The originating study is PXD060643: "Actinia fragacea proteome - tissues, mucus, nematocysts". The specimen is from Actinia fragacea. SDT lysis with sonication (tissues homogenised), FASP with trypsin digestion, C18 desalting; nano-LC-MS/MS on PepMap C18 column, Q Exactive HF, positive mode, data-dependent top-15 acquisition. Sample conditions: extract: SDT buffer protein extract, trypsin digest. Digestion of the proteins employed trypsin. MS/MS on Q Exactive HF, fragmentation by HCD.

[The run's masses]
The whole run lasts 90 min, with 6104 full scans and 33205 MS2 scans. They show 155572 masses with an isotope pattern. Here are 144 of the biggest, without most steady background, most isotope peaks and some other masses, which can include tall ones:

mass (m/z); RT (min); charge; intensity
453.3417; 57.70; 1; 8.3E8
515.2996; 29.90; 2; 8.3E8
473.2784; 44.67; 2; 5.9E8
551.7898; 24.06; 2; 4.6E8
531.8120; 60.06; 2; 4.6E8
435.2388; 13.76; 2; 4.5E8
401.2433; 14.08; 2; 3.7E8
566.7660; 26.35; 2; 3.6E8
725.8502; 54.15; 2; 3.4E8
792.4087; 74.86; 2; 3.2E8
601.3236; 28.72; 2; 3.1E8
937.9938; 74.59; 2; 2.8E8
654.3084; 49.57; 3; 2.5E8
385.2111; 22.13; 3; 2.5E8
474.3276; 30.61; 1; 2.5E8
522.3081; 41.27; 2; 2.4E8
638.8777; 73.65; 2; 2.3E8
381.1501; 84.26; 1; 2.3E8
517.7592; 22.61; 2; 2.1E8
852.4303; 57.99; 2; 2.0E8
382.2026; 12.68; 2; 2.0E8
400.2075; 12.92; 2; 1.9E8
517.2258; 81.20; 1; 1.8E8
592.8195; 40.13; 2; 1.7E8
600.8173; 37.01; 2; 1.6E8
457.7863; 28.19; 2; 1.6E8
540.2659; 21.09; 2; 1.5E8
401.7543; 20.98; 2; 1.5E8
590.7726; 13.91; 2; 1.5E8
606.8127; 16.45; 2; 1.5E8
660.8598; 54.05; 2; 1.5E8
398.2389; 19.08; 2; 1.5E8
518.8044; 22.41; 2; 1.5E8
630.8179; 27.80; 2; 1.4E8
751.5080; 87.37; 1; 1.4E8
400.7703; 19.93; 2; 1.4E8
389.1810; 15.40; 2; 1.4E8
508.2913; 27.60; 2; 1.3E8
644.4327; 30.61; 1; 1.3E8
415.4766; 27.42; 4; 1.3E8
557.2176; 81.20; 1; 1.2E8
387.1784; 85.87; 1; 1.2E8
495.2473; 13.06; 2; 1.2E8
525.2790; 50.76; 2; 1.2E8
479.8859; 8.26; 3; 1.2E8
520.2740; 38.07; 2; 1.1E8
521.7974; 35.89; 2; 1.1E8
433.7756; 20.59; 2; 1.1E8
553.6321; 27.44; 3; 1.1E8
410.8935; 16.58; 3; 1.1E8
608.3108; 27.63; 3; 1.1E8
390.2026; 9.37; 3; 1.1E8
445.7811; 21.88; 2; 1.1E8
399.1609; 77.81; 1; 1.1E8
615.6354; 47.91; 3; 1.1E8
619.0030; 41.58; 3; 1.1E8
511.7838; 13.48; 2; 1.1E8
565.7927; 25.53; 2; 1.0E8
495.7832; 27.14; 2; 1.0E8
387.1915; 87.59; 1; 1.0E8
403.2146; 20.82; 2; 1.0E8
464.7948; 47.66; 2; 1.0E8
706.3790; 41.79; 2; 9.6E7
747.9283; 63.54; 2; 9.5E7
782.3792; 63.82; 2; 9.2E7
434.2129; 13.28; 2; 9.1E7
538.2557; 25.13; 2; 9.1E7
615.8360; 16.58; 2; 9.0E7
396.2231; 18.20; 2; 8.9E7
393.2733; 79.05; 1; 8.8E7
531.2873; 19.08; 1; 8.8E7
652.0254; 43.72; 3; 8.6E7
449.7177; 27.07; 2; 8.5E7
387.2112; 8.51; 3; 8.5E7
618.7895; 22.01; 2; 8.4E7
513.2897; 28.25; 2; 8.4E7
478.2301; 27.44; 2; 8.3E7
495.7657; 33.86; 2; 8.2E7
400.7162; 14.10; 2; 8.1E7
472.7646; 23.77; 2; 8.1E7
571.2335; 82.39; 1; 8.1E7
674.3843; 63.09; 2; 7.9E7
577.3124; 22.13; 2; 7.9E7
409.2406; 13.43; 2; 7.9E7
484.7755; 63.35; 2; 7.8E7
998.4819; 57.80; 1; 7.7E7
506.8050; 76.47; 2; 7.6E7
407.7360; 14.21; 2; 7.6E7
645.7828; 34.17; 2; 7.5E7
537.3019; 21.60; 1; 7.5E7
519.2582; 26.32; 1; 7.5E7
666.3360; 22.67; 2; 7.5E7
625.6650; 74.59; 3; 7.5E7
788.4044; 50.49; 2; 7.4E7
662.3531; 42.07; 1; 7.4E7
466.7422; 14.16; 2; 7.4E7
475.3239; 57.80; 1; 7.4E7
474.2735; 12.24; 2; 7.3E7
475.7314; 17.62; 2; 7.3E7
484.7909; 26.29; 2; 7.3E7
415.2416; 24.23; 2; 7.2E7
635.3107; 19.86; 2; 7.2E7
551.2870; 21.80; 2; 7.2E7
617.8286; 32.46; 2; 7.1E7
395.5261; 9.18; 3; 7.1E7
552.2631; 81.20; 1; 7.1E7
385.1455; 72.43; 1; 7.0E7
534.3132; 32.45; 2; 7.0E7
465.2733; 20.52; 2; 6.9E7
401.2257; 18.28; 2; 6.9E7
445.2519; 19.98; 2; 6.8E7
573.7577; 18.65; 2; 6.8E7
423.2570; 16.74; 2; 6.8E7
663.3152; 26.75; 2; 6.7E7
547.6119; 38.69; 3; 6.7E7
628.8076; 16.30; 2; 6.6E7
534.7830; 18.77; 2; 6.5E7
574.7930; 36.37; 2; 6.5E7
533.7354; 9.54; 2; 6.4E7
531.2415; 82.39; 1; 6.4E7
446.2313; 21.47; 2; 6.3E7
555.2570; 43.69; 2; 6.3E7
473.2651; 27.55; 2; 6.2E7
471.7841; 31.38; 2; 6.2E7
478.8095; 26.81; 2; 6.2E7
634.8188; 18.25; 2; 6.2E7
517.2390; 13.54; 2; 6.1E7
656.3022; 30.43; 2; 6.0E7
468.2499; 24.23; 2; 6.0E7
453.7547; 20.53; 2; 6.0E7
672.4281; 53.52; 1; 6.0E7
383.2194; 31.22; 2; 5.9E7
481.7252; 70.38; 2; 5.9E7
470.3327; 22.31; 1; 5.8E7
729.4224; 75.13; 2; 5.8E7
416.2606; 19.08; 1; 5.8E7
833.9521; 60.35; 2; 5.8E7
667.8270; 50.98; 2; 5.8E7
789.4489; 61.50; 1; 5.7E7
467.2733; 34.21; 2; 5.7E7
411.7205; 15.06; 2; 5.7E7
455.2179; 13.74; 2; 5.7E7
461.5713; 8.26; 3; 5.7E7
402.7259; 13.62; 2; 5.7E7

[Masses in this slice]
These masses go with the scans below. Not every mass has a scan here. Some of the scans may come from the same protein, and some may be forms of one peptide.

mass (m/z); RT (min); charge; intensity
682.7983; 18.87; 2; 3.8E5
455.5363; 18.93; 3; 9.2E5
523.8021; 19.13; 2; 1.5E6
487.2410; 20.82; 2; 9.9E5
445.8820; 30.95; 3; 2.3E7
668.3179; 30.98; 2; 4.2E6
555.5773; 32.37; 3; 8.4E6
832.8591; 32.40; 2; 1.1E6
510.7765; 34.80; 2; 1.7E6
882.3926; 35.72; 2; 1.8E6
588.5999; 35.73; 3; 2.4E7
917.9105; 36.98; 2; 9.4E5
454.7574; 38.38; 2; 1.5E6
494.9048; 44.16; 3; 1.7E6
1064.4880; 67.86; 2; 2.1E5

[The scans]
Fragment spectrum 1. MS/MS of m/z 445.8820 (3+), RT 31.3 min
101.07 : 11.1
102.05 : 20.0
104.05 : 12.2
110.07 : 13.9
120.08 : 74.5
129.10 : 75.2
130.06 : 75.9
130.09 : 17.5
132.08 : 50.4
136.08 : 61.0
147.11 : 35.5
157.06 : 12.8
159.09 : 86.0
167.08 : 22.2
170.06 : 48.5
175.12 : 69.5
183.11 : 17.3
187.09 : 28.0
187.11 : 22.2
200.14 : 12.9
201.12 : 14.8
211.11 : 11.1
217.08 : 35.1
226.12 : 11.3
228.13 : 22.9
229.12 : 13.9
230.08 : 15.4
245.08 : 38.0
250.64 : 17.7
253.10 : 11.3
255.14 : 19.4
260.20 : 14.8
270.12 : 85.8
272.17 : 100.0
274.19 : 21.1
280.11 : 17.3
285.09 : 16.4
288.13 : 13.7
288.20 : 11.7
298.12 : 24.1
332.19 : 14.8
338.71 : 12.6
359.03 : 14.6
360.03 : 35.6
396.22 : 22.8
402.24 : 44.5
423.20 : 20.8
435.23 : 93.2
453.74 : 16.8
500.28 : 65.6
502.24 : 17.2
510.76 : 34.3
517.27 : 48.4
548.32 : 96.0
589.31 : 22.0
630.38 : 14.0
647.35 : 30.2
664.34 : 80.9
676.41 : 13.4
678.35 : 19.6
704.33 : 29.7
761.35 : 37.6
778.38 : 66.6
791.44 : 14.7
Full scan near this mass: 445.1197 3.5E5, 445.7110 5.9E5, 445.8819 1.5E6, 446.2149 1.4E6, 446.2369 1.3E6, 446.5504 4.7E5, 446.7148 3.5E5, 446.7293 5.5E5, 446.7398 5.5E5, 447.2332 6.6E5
Ranked matches: {"EWNDDKLYPR": "99%"}
Source protein: Acidic mammalian chitinase-like (LOC116307680, A0A6P8J1N3, Actinia tenebrosa)
Peak annotations: y1 175.12, y2 272.17, y3 435.23, y4 548.32, y5 676.41, y5²⁺ 338.71, y6 791.44, y6²⁺ 396.22, y7²⁺ 453.74, y8²⁺ 510.76, y2-NH3 255.14, y8-NH3²⁺ 502.24, b2-H2O 298.12, a1 102.05, a2 288.13, Imm-Y 136.08, Imm-W 159.09

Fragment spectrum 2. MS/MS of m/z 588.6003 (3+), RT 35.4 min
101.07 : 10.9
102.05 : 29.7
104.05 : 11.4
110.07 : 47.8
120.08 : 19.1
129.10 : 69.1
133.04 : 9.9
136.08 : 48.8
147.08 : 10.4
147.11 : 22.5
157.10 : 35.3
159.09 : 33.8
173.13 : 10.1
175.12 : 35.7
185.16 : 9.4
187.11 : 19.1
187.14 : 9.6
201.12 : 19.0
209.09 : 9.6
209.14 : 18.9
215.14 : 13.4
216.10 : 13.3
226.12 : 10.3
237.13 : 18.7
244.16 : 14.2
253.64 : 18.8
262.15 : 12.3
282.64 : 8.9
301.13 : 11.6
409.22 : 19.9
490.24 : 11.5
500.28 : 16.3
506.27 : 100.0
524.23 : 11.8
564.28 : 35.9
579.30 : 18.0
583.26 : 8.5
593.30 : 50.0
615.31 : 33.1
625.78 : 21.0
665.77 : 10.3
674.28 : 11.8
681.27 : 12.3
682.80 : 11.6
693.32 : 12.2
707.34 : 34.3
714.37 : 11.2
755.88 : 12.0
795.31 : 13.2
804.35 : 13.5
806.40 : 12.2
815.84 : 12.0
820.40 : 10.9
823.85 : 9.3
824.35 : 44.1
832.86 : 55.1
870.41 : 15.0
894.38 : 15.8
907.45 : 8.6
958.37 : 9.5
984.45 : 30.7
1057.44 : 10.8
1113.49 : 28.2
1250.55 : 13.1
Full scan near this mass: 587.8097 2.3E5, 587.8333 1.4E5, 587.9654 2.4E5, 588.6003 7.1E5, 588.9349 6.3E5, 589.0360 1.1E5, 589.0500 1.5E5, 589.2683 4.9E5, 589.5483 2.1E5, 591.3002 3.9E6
Ranked matches: {"VGGWNHENYNSPFSR": "99%"}
Source protein: Acidic mammalian chitinase-like (LOC116307680, A0A6P8J1N3, Actinia tenebrosa)
Peak annotations: y1 175.12, y2 262.15, y3 409.22, y4 506.27, y4²⁺ 253.64, y5 593.30, y6 707.34, y7 870.41, y8 984.45, y9 1113.49, y10 1250.55, y10²⁺ 625.78, y11²⁺ 682.80, y13²⁺ 804.35, y14²⁺ 832.86, b2 157.10, b8 894.38, b9 1057.44, y11-NH3²⁺ 674.28, y14-H2O²⁺ 823.85, y14-NH3²⁺ 824.35, a2 129.10, int WN 301.13, Imm-E 102.05, Imm-H 110.07, Imm-F 120.08, Imm-Y 136.08, Imm-W 159.09

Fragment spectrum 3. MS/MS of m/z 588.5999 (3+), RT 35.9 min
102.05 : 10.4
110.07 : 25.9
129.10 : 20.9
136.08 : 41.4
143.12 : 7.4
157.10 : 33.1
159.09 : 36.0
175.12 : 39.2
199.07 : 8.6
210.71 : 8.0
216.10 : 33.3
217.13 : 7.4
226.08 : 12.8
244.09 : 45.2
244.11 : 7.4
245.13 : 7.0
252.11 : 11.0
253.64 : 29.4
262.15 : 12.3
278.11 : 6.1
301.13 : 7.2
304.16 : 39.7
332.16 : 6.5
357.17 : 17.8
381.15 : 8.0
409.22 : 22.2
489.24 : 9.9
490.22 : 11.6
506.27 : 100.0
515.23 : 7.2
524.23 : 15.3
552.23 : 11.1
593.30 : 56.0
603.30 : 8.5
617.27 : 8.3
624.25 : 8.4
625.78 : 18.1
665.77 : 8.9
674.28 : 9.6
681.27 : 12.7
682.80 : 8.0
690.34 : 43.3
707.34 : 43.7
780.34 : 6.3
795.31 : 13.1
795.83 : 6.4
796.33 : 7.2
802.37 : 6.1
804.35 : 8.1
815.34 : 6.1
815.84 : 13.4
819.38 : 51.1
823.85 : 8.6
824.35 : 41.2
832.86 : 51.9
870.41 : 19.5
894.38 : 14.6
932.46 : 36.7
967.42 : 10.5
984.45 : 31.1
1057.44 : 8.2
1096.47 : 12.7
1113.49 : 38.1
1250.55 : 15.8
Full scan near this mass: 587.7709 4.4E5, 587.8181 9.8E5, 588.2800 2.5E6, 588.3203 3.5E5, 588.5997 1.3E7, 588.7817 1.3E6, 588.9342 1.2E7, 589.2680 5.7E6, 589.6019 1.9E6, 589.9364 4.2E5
The same precursor as scan 2. Recurring here: that scan's y7, y8, y9, y10, y10²⁺, y11²⁺, y13²⁺ and y14²⁺.
Ranked matches: {"VGGWNHENYNSPFSR": "99%"}
Source protein: Acidic mammalian chitinase-like (LOC116307680, A0A6P8J1N3, Actinia tenebrosa)
Peak annotations: y1 175.12, y2 262.15, y3 409.22, y4 506.27, y4²⁺ 253.64, y5 593.30, y6 707.34, y7 870.41, y8 984.45, y9 1113.49, y10 1250.55, y10²⁺ 625.78, y11²⁺ 682.80, y13²⁺ 804.35, y14²⁺ 832.86, b2 157.10, b7 780.34, b8 894.38, b9 1057.44, y2-NH3 245.13, y4-NH3 489.24, y8-NH3 967.42, y9-NH3 1096.47, y10-NH3²⁺ 617.27, y11-NH3²⁺ 674.28, y13-NH3²⁺ 795.83, y14-H2O²⁺ 823.85, y14-NH3²⁺ 824.35, a2 129.10, int EN-CO 216.10, int EN-H2O 226.08, int EN 244.09, int GW 244.11, int NH 252.11, int NY 278.11, int WN 301.13, int SPF 332.16, int NHE 381.15, Imm-E 102.05, Imm-H 110.07, Imm-Y 136.08, Imm-W 159.09

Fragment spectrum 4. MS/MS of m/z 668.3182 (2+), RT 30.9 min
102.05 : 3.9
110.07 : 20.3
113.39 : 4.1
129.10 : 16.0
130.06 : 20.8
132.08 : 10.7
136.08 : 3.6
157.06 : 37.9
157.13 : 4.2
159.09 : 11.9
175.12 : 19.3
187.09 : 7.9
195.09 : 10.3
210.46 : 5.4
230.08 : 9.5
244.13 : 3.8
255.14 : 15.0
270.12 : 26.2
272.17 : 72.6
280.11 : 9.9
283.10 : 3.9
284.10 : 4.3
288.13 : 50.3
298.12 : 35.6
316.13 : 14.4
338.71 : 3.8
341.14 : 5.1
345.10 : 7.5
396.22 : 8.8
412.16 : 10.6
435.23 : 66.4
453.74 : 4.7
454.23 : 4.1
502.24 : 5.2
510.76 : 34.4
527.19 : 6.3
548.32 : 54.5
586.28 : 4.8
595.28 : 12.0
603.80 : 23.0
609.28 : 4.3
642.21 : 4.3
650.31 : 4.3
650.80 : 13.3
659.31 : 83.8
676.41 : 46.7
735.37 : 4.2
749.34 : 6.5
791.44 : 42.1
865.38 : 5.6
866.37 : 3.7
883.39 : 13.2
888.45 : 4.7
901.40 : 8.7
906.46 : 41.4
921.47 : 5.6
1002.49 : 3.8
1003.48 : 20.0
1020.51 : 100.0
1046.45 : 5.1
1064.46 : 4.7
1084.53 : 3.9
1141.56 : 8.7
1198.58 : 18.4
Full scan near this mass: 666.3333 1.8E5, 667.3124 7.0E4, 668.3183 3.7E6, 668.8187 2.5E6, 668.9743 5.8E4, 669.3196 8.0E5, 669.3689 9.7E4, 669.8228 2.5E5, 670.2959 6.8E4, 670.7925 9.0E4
The same neutral mass as scan 1, in a different charge state and at about the same time. Shared peaks include scan 1's y3, y4, y5, y5²⁺, y6, y6²⁺, y7²⁺ and y8²⁺.
Ranked matches: {"EWNDDKLYPR": "99%"}
Source protein: Acidic mammalian chitinase-like (LOC116307680, A0A6P8J1N3, Actinia tenebrosa)
Peak annotations: y1 175.12, y2 272.17, y3 435.23, y4 548.32, y5 676.41, y5²⁺ 338.71, y6 791.44, y6²⁺ 396.22, y7 906.46, y7²⁺ 453.74, y8 1020.51, y8²⁺ 510.76, y9²⁺ 603.80, b2 316.13, b7 901.40, b8 1064.46, y2-NH3 255.14, y7-H2O 888.45, y8-H2O 1002.49, y8-NH3 1003.48, y8-NH3²⁺ 502.24, y9-NH3²⁺ 595.28, b2-H2O 298.12, b3-H2O 412.16, b4-H2O 527.19, b5-H2O 642.21, b7-H2O 883.39, b8-H2O 1046.45, a1 102.05, a2 288.13, precursor-H2O²⁺ 659.31, int ND 230.08, int DK 244.13, int NDD 345.10, Imm-Y 136.08, Imm-W 159.09

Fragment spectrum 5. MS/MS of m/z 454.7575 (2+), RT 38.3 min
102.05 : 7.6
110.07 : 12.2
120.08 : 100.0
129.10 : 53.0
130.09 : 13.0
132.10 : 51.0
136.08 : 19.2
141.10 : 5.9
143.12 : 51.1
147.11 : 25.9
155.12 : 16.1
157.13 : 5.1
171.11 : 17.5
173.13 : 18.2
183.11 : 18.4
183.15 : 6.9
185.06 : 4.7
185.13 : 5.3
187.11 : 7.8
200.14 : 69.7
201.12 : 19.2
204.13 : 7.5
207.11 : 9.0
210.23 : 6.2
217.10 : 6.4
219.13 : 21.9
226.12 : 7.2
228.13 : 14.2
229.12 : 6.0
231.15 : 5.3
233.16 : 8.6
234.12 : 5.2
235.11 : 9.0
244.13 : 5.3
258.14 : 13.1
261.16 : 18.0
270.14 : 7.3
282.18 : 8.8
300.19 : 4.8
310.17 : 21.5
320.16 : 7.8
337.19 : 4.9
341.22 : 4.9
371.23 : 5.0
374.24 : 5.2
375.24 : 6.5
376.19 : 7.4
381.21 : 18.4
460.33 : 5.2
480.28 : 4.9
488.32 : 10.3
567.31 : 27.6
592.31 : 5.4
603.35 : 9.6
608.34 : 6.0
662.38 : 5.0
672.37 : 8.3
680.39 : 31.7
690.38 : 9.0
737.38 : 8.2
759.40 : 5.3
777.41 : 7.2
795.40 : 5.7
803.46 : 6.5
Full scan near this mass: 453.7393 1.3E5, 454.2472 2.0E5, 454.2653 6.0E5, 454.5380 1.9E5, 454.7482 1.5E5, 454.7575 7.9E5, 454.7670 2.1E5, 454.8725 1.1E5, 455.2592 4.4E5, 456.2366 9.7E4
Ranked matches: {"KVFIDSSI": "98%"}
Source protein: Acidic mammalian chitinase-like (LOC116307680, A0A6P8J1N3, Actinia tenebrosa)
Peak annotations: y1 132.10, y2 219.13, b3 375.24, b4 488.32, b5 603.35, b6 690.38, b7 777.41, y2-H2O 201.12, b6-H2O 672.37, b7-H2O 759.40, a4 460.33, a6 662.38, int FID 376.19, Imm-F 120.08

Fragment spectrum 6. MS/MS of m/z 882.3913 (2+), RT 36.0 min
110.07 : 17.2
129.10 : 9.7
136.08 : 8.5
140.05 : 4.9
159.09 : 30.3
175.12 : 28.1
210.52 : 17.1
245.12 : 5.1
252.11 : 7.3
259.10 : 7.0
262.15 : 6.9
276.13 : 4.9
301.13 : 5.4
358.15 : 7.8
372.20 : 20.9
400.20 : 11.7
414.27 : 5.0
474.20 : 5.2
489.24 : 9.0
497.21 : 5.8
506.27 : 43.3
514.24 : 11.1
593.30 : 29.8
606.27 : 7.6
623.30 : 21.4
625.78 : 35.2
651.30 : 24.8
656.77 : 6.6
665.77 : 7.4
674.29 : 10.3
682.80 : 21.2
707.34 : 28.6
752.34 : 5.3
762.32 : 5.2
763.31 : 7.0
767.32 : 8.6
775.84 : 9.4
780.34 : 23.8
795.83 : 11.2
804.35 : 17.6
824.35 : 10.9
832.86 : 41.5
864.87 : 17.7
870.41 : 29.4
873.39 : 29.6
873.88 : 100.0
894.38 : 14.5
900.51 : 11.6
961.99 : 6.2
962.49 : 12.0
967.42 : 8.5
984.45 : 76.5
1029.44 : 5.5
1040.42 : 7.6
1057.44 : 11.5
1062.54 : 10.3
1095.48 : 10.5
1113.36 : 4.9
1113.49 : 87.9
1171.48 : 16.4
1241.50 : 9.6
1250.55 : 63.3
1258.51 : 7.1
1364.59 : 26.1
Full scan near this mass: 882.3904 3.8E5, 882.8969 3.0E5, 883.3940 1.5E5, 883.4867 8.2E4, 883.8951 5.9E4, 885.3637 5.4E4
Same neutral mass as scan 3, at another charge and at about the same time. The peaks in common include that scan's y7, y8, y9, y10, y10²⁺, y11²⁺, y13²⁺ and y14²⁺.
Ranked matches: {"VGGWNHENYNSPFSR": "99%"}
Source protein: Acidic mammalian chitinase-like (LOC116307680, A0A6P8J1N3, Actinia tenebrosa)
Peak annotations: y1 175.12, y2 262.15, y4 506.27, y5 593.30, y6 707.34, y7 870.41, y8 984.45, y9 1113.49, y10 1250.55, y10²⁺ 625.78, y11 1364.59, y11²⁺ 682.80, y12²⁺ 775.84, y13²⁺ 804.35, y14²⁺ 832.86, b4 400.20, b5 514.24, b6 651.30, b7 780.34, b8 894.38, b9 1057.44, b10 1171.48, b11 1258.51, y2-NH3 245.12, y4-NH3 489.24, y8-NH3 967.42, y9-H2O 1095.48, y11-NH3²⁺ 674.29, y12-NH3²⁺ 767.32, y13-NH3²⁺ 795.83, y14-NH3²⁺ 824.35, b5-NH3 497.21, b7-H2O 762.32, b7-NH3 763.31, b9-NH3 1040.42, b11-NH3 1241.50, a2 129.10, a4 372.20, a6 623.30, precursor-H2O²⁺ 873.39, precursor-NH3²⁺ 873.88, int NH 252.11, int WN 301.13, int GWN 358.15, Imm-H 110.07, Imm-Y 136.08, Imm-W 159.09

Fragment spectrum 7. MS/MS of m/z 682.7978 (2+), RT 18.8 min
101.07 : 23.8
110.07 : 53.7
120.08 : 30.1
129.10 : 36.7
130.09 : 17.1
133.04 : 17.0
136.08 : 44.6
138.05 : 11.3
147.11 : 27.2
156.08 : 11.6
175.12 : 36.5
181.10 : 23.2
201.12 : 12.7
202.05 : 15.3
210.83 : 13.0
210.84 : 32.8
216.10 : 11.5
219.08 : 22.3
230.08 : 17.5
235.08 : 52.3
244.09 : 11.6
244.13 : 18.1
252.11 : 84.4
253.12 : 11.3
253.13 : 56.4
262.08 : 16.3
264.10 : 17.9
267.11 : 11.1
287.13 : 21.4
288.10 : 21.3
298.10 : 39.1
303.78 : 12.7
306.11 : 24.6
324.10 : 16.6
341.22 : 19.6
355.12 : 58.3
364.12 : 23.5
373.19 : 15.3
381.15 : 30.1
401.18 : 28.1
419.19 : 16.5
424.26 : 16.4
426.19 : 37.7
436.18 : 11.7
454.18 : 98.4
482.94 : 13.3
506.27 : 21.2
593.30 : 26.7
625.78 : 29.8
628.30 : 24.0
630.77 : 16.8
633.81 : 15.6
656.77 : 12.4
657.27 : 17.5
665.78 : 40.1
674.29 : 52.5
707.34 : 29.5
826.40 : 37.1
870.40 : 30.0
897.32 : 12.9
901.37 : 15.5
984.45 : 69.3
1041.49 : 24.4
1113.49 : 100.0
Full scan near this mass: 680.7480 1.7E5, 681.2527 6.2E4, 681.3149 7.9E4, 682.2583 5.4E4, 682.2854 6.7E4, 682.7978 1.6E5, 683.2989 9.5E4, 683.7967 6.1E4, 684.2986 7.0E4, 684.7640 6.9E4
Against scan 6, this peptide measures about 399.19 Da lighter. Shared peaks include scan 6's y1, y4, y5, y6, y7, y8, y9 and y10²⁺. Shifted by that mass: that scan's b6 to 252.11 (b2 here), b7 to 381.15 (b3 here).
Ranked matches: {"NHENYNSPFSR": "99%"}
Source protein: Acidic mammalian chitinase-like (LOC116307680, A0A6P8J1N3, Actinia tenebrosa)
Peak annotations: y1 175.12, y4 506.27, y5 593.30, y6 707.34, y7 870.40, y8 984.45, y9 1113.49, y10²⁺ 625.78, b2 252.11, b3 381.15, b2-NH3 235.08, b3-NH3 364.12, precursor-NH3²⁺ 674.29, Imm-H 110.07, Imm-F 120.08, Imm-Y 136.08

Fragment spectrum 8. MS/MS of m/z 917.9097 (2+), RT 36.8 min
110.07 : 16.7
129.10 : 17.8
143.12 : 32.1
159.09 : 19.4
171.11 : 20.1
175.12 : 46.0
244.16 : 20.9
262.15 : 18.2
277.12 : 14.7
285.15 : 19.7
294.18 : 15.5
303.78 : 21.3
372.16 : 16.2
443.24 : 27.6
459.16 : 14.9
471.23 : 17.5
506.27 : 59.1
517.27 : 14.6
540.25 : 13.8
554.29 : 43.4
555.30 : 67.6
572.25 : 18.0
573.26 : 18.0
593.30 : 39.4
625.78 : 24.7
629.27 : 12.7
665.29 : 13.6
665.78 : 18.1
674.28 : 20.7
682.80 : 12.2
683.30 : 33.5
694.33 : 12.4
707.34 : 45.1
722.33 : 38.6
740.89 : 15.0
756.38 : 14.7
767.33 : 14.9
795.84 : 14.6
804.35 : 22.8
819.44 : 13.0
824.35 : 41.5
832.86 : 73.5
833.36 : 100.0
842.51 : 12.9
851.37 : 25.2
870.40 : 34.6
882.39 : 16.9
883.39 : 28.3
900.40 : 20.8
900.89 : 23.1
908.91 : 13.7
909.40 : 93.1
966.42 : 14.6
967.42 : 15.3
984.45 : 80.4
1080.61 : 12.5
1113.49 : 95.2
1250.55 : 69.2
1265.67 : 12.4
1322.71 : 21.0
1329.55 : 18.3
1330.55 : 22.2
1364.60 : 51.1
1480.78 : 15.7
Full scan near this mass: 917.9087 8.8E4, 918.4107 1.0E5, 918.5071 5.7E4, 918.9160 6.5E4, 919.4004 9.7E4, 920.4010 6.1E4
Against scan 2, this peptide measures about 71.03 Da heavier. Recurring here: that scan's y7, y8, y9, y10, y10²⁺, y11²⁺, y13²⁺ and y14²⁺.
Ranked matches: {"AVGGWNHENYNSPFSR": "99%"}
Source protein: Acidic mammalian chitinase-like (LOC116307680, A0A6P8J1N3, Actinia tenebrosa)
Peak annotations: y1 175.12, y2 262.15, y4 506.27, y5 593.30, y6 707.34, y7 870.40, y8 984.45, y9 1113.49, y10 1250.55, y10²⁺ 625.78, y11 1364.60, y11²⁺ 682.80, y13²⁺ 804.35, y14²⁺ 832.86, y15²⁺ 882.39, b2 171.11, b4 285.15, b5 471.23, b7 722.33, b8 851.37, b12 1329.55, b12²⁺ 665.29, y8-NH3 967.42, y11-NH3²⁺ 674.28, y12-NH3²⁺ 767.33, y13-NH3²⁺ 795.84, y14-NH3²⁺ 824.35, b8-H2O 833.36, a2 143.12, a5 443.24, precursor-H2O²⁺ 908.91, precursor-NH3²⁺ 909.40, Imm-H 110.07, Imm-W 159.09, b12+i 1330.55

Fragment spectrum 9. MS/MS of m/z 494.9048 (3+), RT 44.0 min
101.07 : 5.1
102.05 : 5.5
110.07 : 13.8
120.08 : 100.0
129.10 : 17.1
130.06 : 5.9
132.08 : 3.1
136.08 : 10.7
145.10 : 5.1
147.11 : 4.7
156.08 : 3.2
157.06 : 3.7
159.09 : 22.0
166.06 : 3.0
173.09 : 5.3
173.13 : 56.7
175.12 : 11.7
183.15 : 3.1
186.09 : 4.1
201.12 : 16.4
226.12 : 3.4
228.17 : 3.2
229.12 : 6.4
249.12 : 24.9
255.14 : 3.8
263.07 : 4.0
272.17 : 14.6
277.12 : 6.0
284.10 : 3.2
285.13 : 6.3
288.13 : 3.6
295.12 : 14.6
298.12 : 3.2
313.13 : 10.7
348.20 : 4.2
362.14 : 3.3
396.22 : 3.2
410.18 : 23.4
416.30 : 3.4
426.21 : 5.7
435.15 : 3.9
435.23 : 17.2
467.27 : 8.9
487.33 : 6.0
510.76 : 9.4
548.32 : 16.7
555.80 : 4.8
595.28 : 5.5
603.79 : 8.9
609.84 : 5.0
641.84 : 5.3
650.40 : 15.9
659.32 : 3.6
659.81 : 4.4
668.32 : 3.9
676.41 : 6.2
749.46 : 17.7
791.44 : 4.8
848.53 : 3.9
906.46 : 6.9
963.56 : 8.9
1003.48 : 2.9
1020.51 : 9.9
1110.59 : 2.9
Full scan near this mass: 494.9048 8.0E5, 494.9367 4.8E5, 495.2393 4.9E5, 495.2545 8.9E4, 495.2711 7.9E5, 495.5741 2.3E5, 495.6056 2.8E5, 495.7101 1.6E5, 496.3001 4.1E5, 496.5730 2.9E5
Compared with scan 1, this peptide measures about 147.07 Da heavier. Shared peaks include that scan's y1, y2, y3, y4, y5, y6, y6²⁺ and y8²⁺.
Ranked matches: {"FEWNDDKLYPR": "99%"}
Source protein: Acidic mammalian chitinase-like (LOC116307680, A0A6P8J1N3, Actinia tenebrosa)
Peak annotations: y1 175.12, y2 272.17, y3 435.23, y4 548.32, y5 676.41, y6 791.44, y6²⁺ 396.22, y7 906.46, y8 1020.51, y8²⁺ 510.76, y9²⁺ 603.79, y10²⁺ 668.32, b2 277.12, y2-NH3 255.14, y8-NH3 1003.48, y9-NH3²⁺ 595.28, y10-H2O²⁺ 659.32, a2 249.12, Imm-E 102.05, Imm-F 120.08, Imm-Y 136.08, Imm-W 159.09

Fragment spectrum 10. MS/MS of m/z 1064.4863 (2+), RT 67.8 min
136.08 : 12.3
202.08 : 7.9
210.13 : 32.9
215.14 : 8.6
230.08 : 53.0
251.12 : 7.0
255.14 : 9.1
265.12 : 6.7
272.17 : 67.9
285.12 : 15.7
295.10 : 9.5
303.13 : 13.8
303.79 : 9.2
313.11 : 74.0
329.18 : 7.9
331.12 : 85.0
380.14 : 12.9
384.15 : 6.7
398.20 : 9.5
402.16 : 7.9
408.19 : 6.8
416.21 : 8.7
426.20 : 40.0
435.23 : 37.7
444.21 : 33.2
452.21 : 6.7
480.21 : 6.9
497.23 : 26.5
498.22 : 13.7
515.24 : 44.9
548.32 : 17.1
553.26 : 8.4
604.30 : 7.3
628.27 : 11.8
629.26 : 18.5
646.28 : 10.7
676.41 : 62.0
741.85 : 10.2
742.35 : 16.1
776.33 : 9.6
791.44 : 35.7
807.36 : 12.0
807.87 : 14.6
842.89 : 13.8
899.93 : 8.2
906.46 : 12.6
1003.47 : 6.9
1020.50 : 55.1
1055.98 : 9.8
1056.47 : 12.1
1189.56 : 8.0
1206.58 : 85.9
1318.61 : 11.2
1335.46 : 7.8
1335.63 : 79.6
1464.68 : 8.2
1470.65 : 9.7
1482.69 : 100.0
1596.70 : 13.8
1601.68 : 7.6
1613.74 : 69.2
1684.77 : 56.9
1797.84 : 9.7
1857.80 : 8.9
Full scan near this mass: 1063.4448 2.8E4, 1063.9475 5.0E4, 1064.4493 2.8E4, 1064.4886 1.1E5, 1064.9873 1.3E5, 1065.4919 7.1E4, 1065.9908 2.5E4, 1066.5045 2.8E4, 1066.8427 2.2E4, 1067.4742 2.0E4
Against scan 9, the neutral mass is about 645.27 Da heavier. Recurring here: scan 9's y2, y3, y4, y5, y6, y7 and y8.
Ranked matches: {"DNTLAMFEWNDDKLYPR": "99%"}
Source protein: Acidic mammalian chitinase-like (LOC116307680, A0A6P8J1N3, Actinia tenebrosa)
Peak annotations: y2 272.17, y3 435.23, y4 548.32, y5 676.41, y6 791.44, y7 906.46, y8 1020.50, y9 1206.58, y10 1335.63, y11 1482.69, y11²⁺ 741.85, y12 1613.74, y12²⁺ 807.36, y13 1684.77, y13²⁺ 842.89, y14 1797.84, b2 230.08, b3 331.12, b4 444.21, b5 515.24, b6 646.28, y2-NH3 255.14, y8-NH3 1003.47, y9-NH3 1189.56, y10-NH3 1318.61, y11-H2O 1464.68, y12-NH3 1596.70, b3-H2O 313.11, b4-H2O 426.20, b5-H2O 497.23, b5-NH3 498.22, b6-H2O 628.27, b6-NH3 629.26, b7-NH3 776.33, a2 202.08, a3 303.13, a4 416.21, precursor-NH3²⁺ 1055.98, int TL 215.14, int NTL 329.18, Imm-Y 136.08, y11²⁺+i 742.35, y12²⁺+i 807.87

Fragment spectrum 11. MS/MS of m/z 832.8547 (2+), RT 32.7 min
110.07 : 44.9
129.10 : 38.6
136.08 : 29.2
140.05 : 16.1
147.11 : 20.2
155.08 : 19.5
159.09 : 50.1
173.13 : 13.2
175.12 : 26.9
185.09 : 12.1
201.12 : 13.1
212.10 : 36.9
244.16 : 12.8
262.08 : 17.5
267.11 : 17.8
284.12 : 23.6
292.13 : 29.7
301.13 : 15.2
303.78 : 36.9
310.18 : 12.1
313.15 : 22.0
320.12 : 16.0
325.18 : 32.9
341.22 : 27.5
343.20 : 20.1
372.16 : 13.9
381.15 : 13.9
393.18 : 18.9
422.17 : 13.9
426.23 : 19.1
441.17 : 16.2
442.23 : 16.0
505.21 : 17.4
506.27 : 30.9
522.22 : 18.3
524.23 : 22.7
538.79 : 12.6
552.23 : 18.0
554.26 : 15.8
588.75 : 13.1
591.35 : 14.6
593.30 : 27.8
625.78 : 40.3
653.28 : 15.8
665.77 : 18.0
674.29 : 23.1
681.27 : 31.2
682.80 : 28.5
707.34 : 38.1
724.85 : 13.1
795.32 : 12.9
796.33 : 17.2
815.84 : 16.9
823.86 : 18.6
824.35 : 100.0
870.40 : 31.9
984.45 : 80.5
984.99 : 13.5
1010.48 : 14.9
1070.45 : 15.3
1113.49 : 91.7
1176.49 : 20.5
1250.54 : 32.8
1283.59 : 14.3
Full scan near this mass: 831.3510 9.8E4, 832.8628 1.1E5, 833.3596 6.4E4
Relative to scan 6, this peptide measures about 99.07 Da lighter. Shared peaks include scan 6's y5, y6, y7, y8, y9, y10, y10²⁺ and y11²⁺. Shifted by that mass: scan 6's b4 to 301.13 (b3 here), b6 to 552.23 (b5 here), b7 to 681.27 (b6 here), b8 to 795.32 (b7 here).
Ranked matches: {"GGWNHENYNSPFSR": "90%"}
Source protein: Acidic mammalian chitinase-like (LOC116307680, A0A6P8J1N3, Actinia tenebrosa)
Peak annotations: y1 175.12, y4 506.27, y5 593.30, y6 707.34, y7 870.40, y8 984.45, y9 1113.49, y10 1250.54, y10²⁺ 625.78, y11²⁺ 682.80, b3 301.13, b5 552.23, b6 681.27, b7 795.32, y11-NH3²⁺ 674.29, a5 524.23, a6 653.28, precursor-H2O²⁺ 823.86, precursor-NH3²⁺ 824.35, int SP 185.09, int HE 267.11, int NHE 381.15, Imm-H 110.07, Imm-Y 136.08, Imm-W 159.09

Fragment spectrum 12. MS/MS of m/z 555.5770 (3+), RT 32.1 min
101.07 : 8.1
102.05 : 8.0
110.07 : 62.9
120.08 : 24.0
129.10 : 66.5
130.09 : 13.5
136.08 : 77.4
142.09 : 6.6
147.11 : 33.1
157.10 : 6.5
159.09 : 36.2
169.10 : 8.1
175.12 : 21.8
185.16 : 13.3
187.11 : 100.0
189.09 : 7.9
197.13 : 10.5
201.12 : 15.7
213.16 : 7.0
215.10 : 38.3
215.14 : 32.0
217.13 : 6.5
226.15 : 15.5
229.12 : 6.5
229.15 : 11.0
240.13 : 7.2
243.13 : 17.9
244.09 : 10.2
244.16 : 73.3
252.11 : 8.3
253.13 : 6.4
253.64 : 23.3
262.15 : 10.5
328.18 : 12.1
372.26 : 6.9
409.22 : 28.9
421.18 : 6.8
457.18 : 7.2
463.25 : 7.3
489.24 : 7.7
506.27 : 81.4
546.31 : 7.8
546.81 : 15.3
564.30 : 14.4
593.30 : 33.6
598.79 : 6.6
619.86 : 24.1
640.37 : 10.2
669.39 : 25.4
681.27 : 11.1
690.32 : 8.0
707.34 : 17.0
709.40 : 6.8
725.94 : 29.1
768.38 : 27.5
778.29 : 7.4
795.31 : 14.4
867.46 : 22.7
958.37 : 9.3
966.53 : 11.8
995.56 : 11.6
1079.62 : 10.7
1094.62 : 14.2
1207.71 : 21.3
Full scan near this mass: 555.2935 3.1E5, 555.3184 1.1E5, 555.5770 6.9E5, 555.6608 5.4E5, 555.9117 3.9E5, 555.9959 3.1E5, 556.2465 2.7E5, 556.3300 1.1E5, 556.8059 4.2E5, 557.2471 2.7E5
The same neutral mass as scan 11, in a different charge state. The peaks in common include that scan's b6, b7, y1, y4, y5 and y6.
Ranked matches: {"GGWNHENYNSPFSR": "99%"}
Source protein: Acidic mammalian chitinase-like (LOC116307680, A0A6P8J1N3, Actinia tenebrosa)
Peak annotations: y1 175.12, y2 262.15, y3 409.22, y4 506.27, y4²⁺ 253.64, y5 593.30, y6 707.34, b6 681.27, b7 795.31, b8 958.37, y4-NH3 489.24, y6-NH3 690.32, b7-NH3 778.29, Imm-E 102.05, Imm-H 110.07, Imm-F 120.08, Imm-Y 136.08, Imm-W 159.09

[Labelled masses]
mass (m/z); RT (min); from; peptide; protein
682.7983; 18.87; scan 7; NHENYNSPFSR; Acidic mammalian chitinase-like (A0A6P8J1N3)
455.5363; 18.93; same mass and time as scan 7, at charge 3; NHENYNSPFSR; Acidic mammalian chitinase-like (A0A6P8J1N3)
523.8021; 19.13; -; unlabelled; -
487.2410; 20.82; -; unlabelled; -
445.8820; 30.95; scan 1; EWNDDKLYPR; Acidic mammalian chitinase-like (A0A6P8J1N3)
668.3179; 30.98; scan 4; EWNDDKLYPR; Acidic mammalian chitinase-like (A0A6P8J1N3)
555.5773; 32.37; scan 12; GGWNHENYNSPFSR; Acidic mammalian chitinase-like (A0A6P8J1N3)
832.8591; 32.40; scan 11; GGWNHENYNSPFSR; Acidic mammalian chitinase-like (A0A6P8J1N3)
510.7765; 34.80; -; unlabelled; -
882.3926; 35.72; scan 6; VGGWNHENYNSPFSR; Acidic mammalian chitinase-like (A0A6P8J1N3)
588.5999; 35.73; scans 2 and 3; VGGWNHENYNSPFSR; Acidic mammalian chitinase-like (A0A6P8J1N3)
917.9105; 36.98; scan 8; AVGGWNHENYNSPFSR; Acidic mammalian chitinase-like (A0A6P8J1N3)
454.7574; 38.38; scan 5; KVFIDSSI; Acidic mammalian chitinase-like (A0A6P8J1N3)
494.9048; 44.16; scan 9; FEWNDDKLYPR; Acidic mammalian chitinase-like (A0A6P8J1N3)
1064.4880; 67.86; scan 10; DNTLAMFEWNDDKLYPR; Acidic mammalian chitinase-like (A0A6P8J1N3)

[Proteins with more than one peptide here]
- Scans 1, 2, 3, 4, 5, 6, 7, 8, 9, 10, 11 and 12: 8 peptides of Acidic mammalian chitinase-like (LOC116307680, A0A6P8J1N3, Actinia tenebrosa). These scans cover residues 61-77, 93-108 and 117-124 of its 453 residues.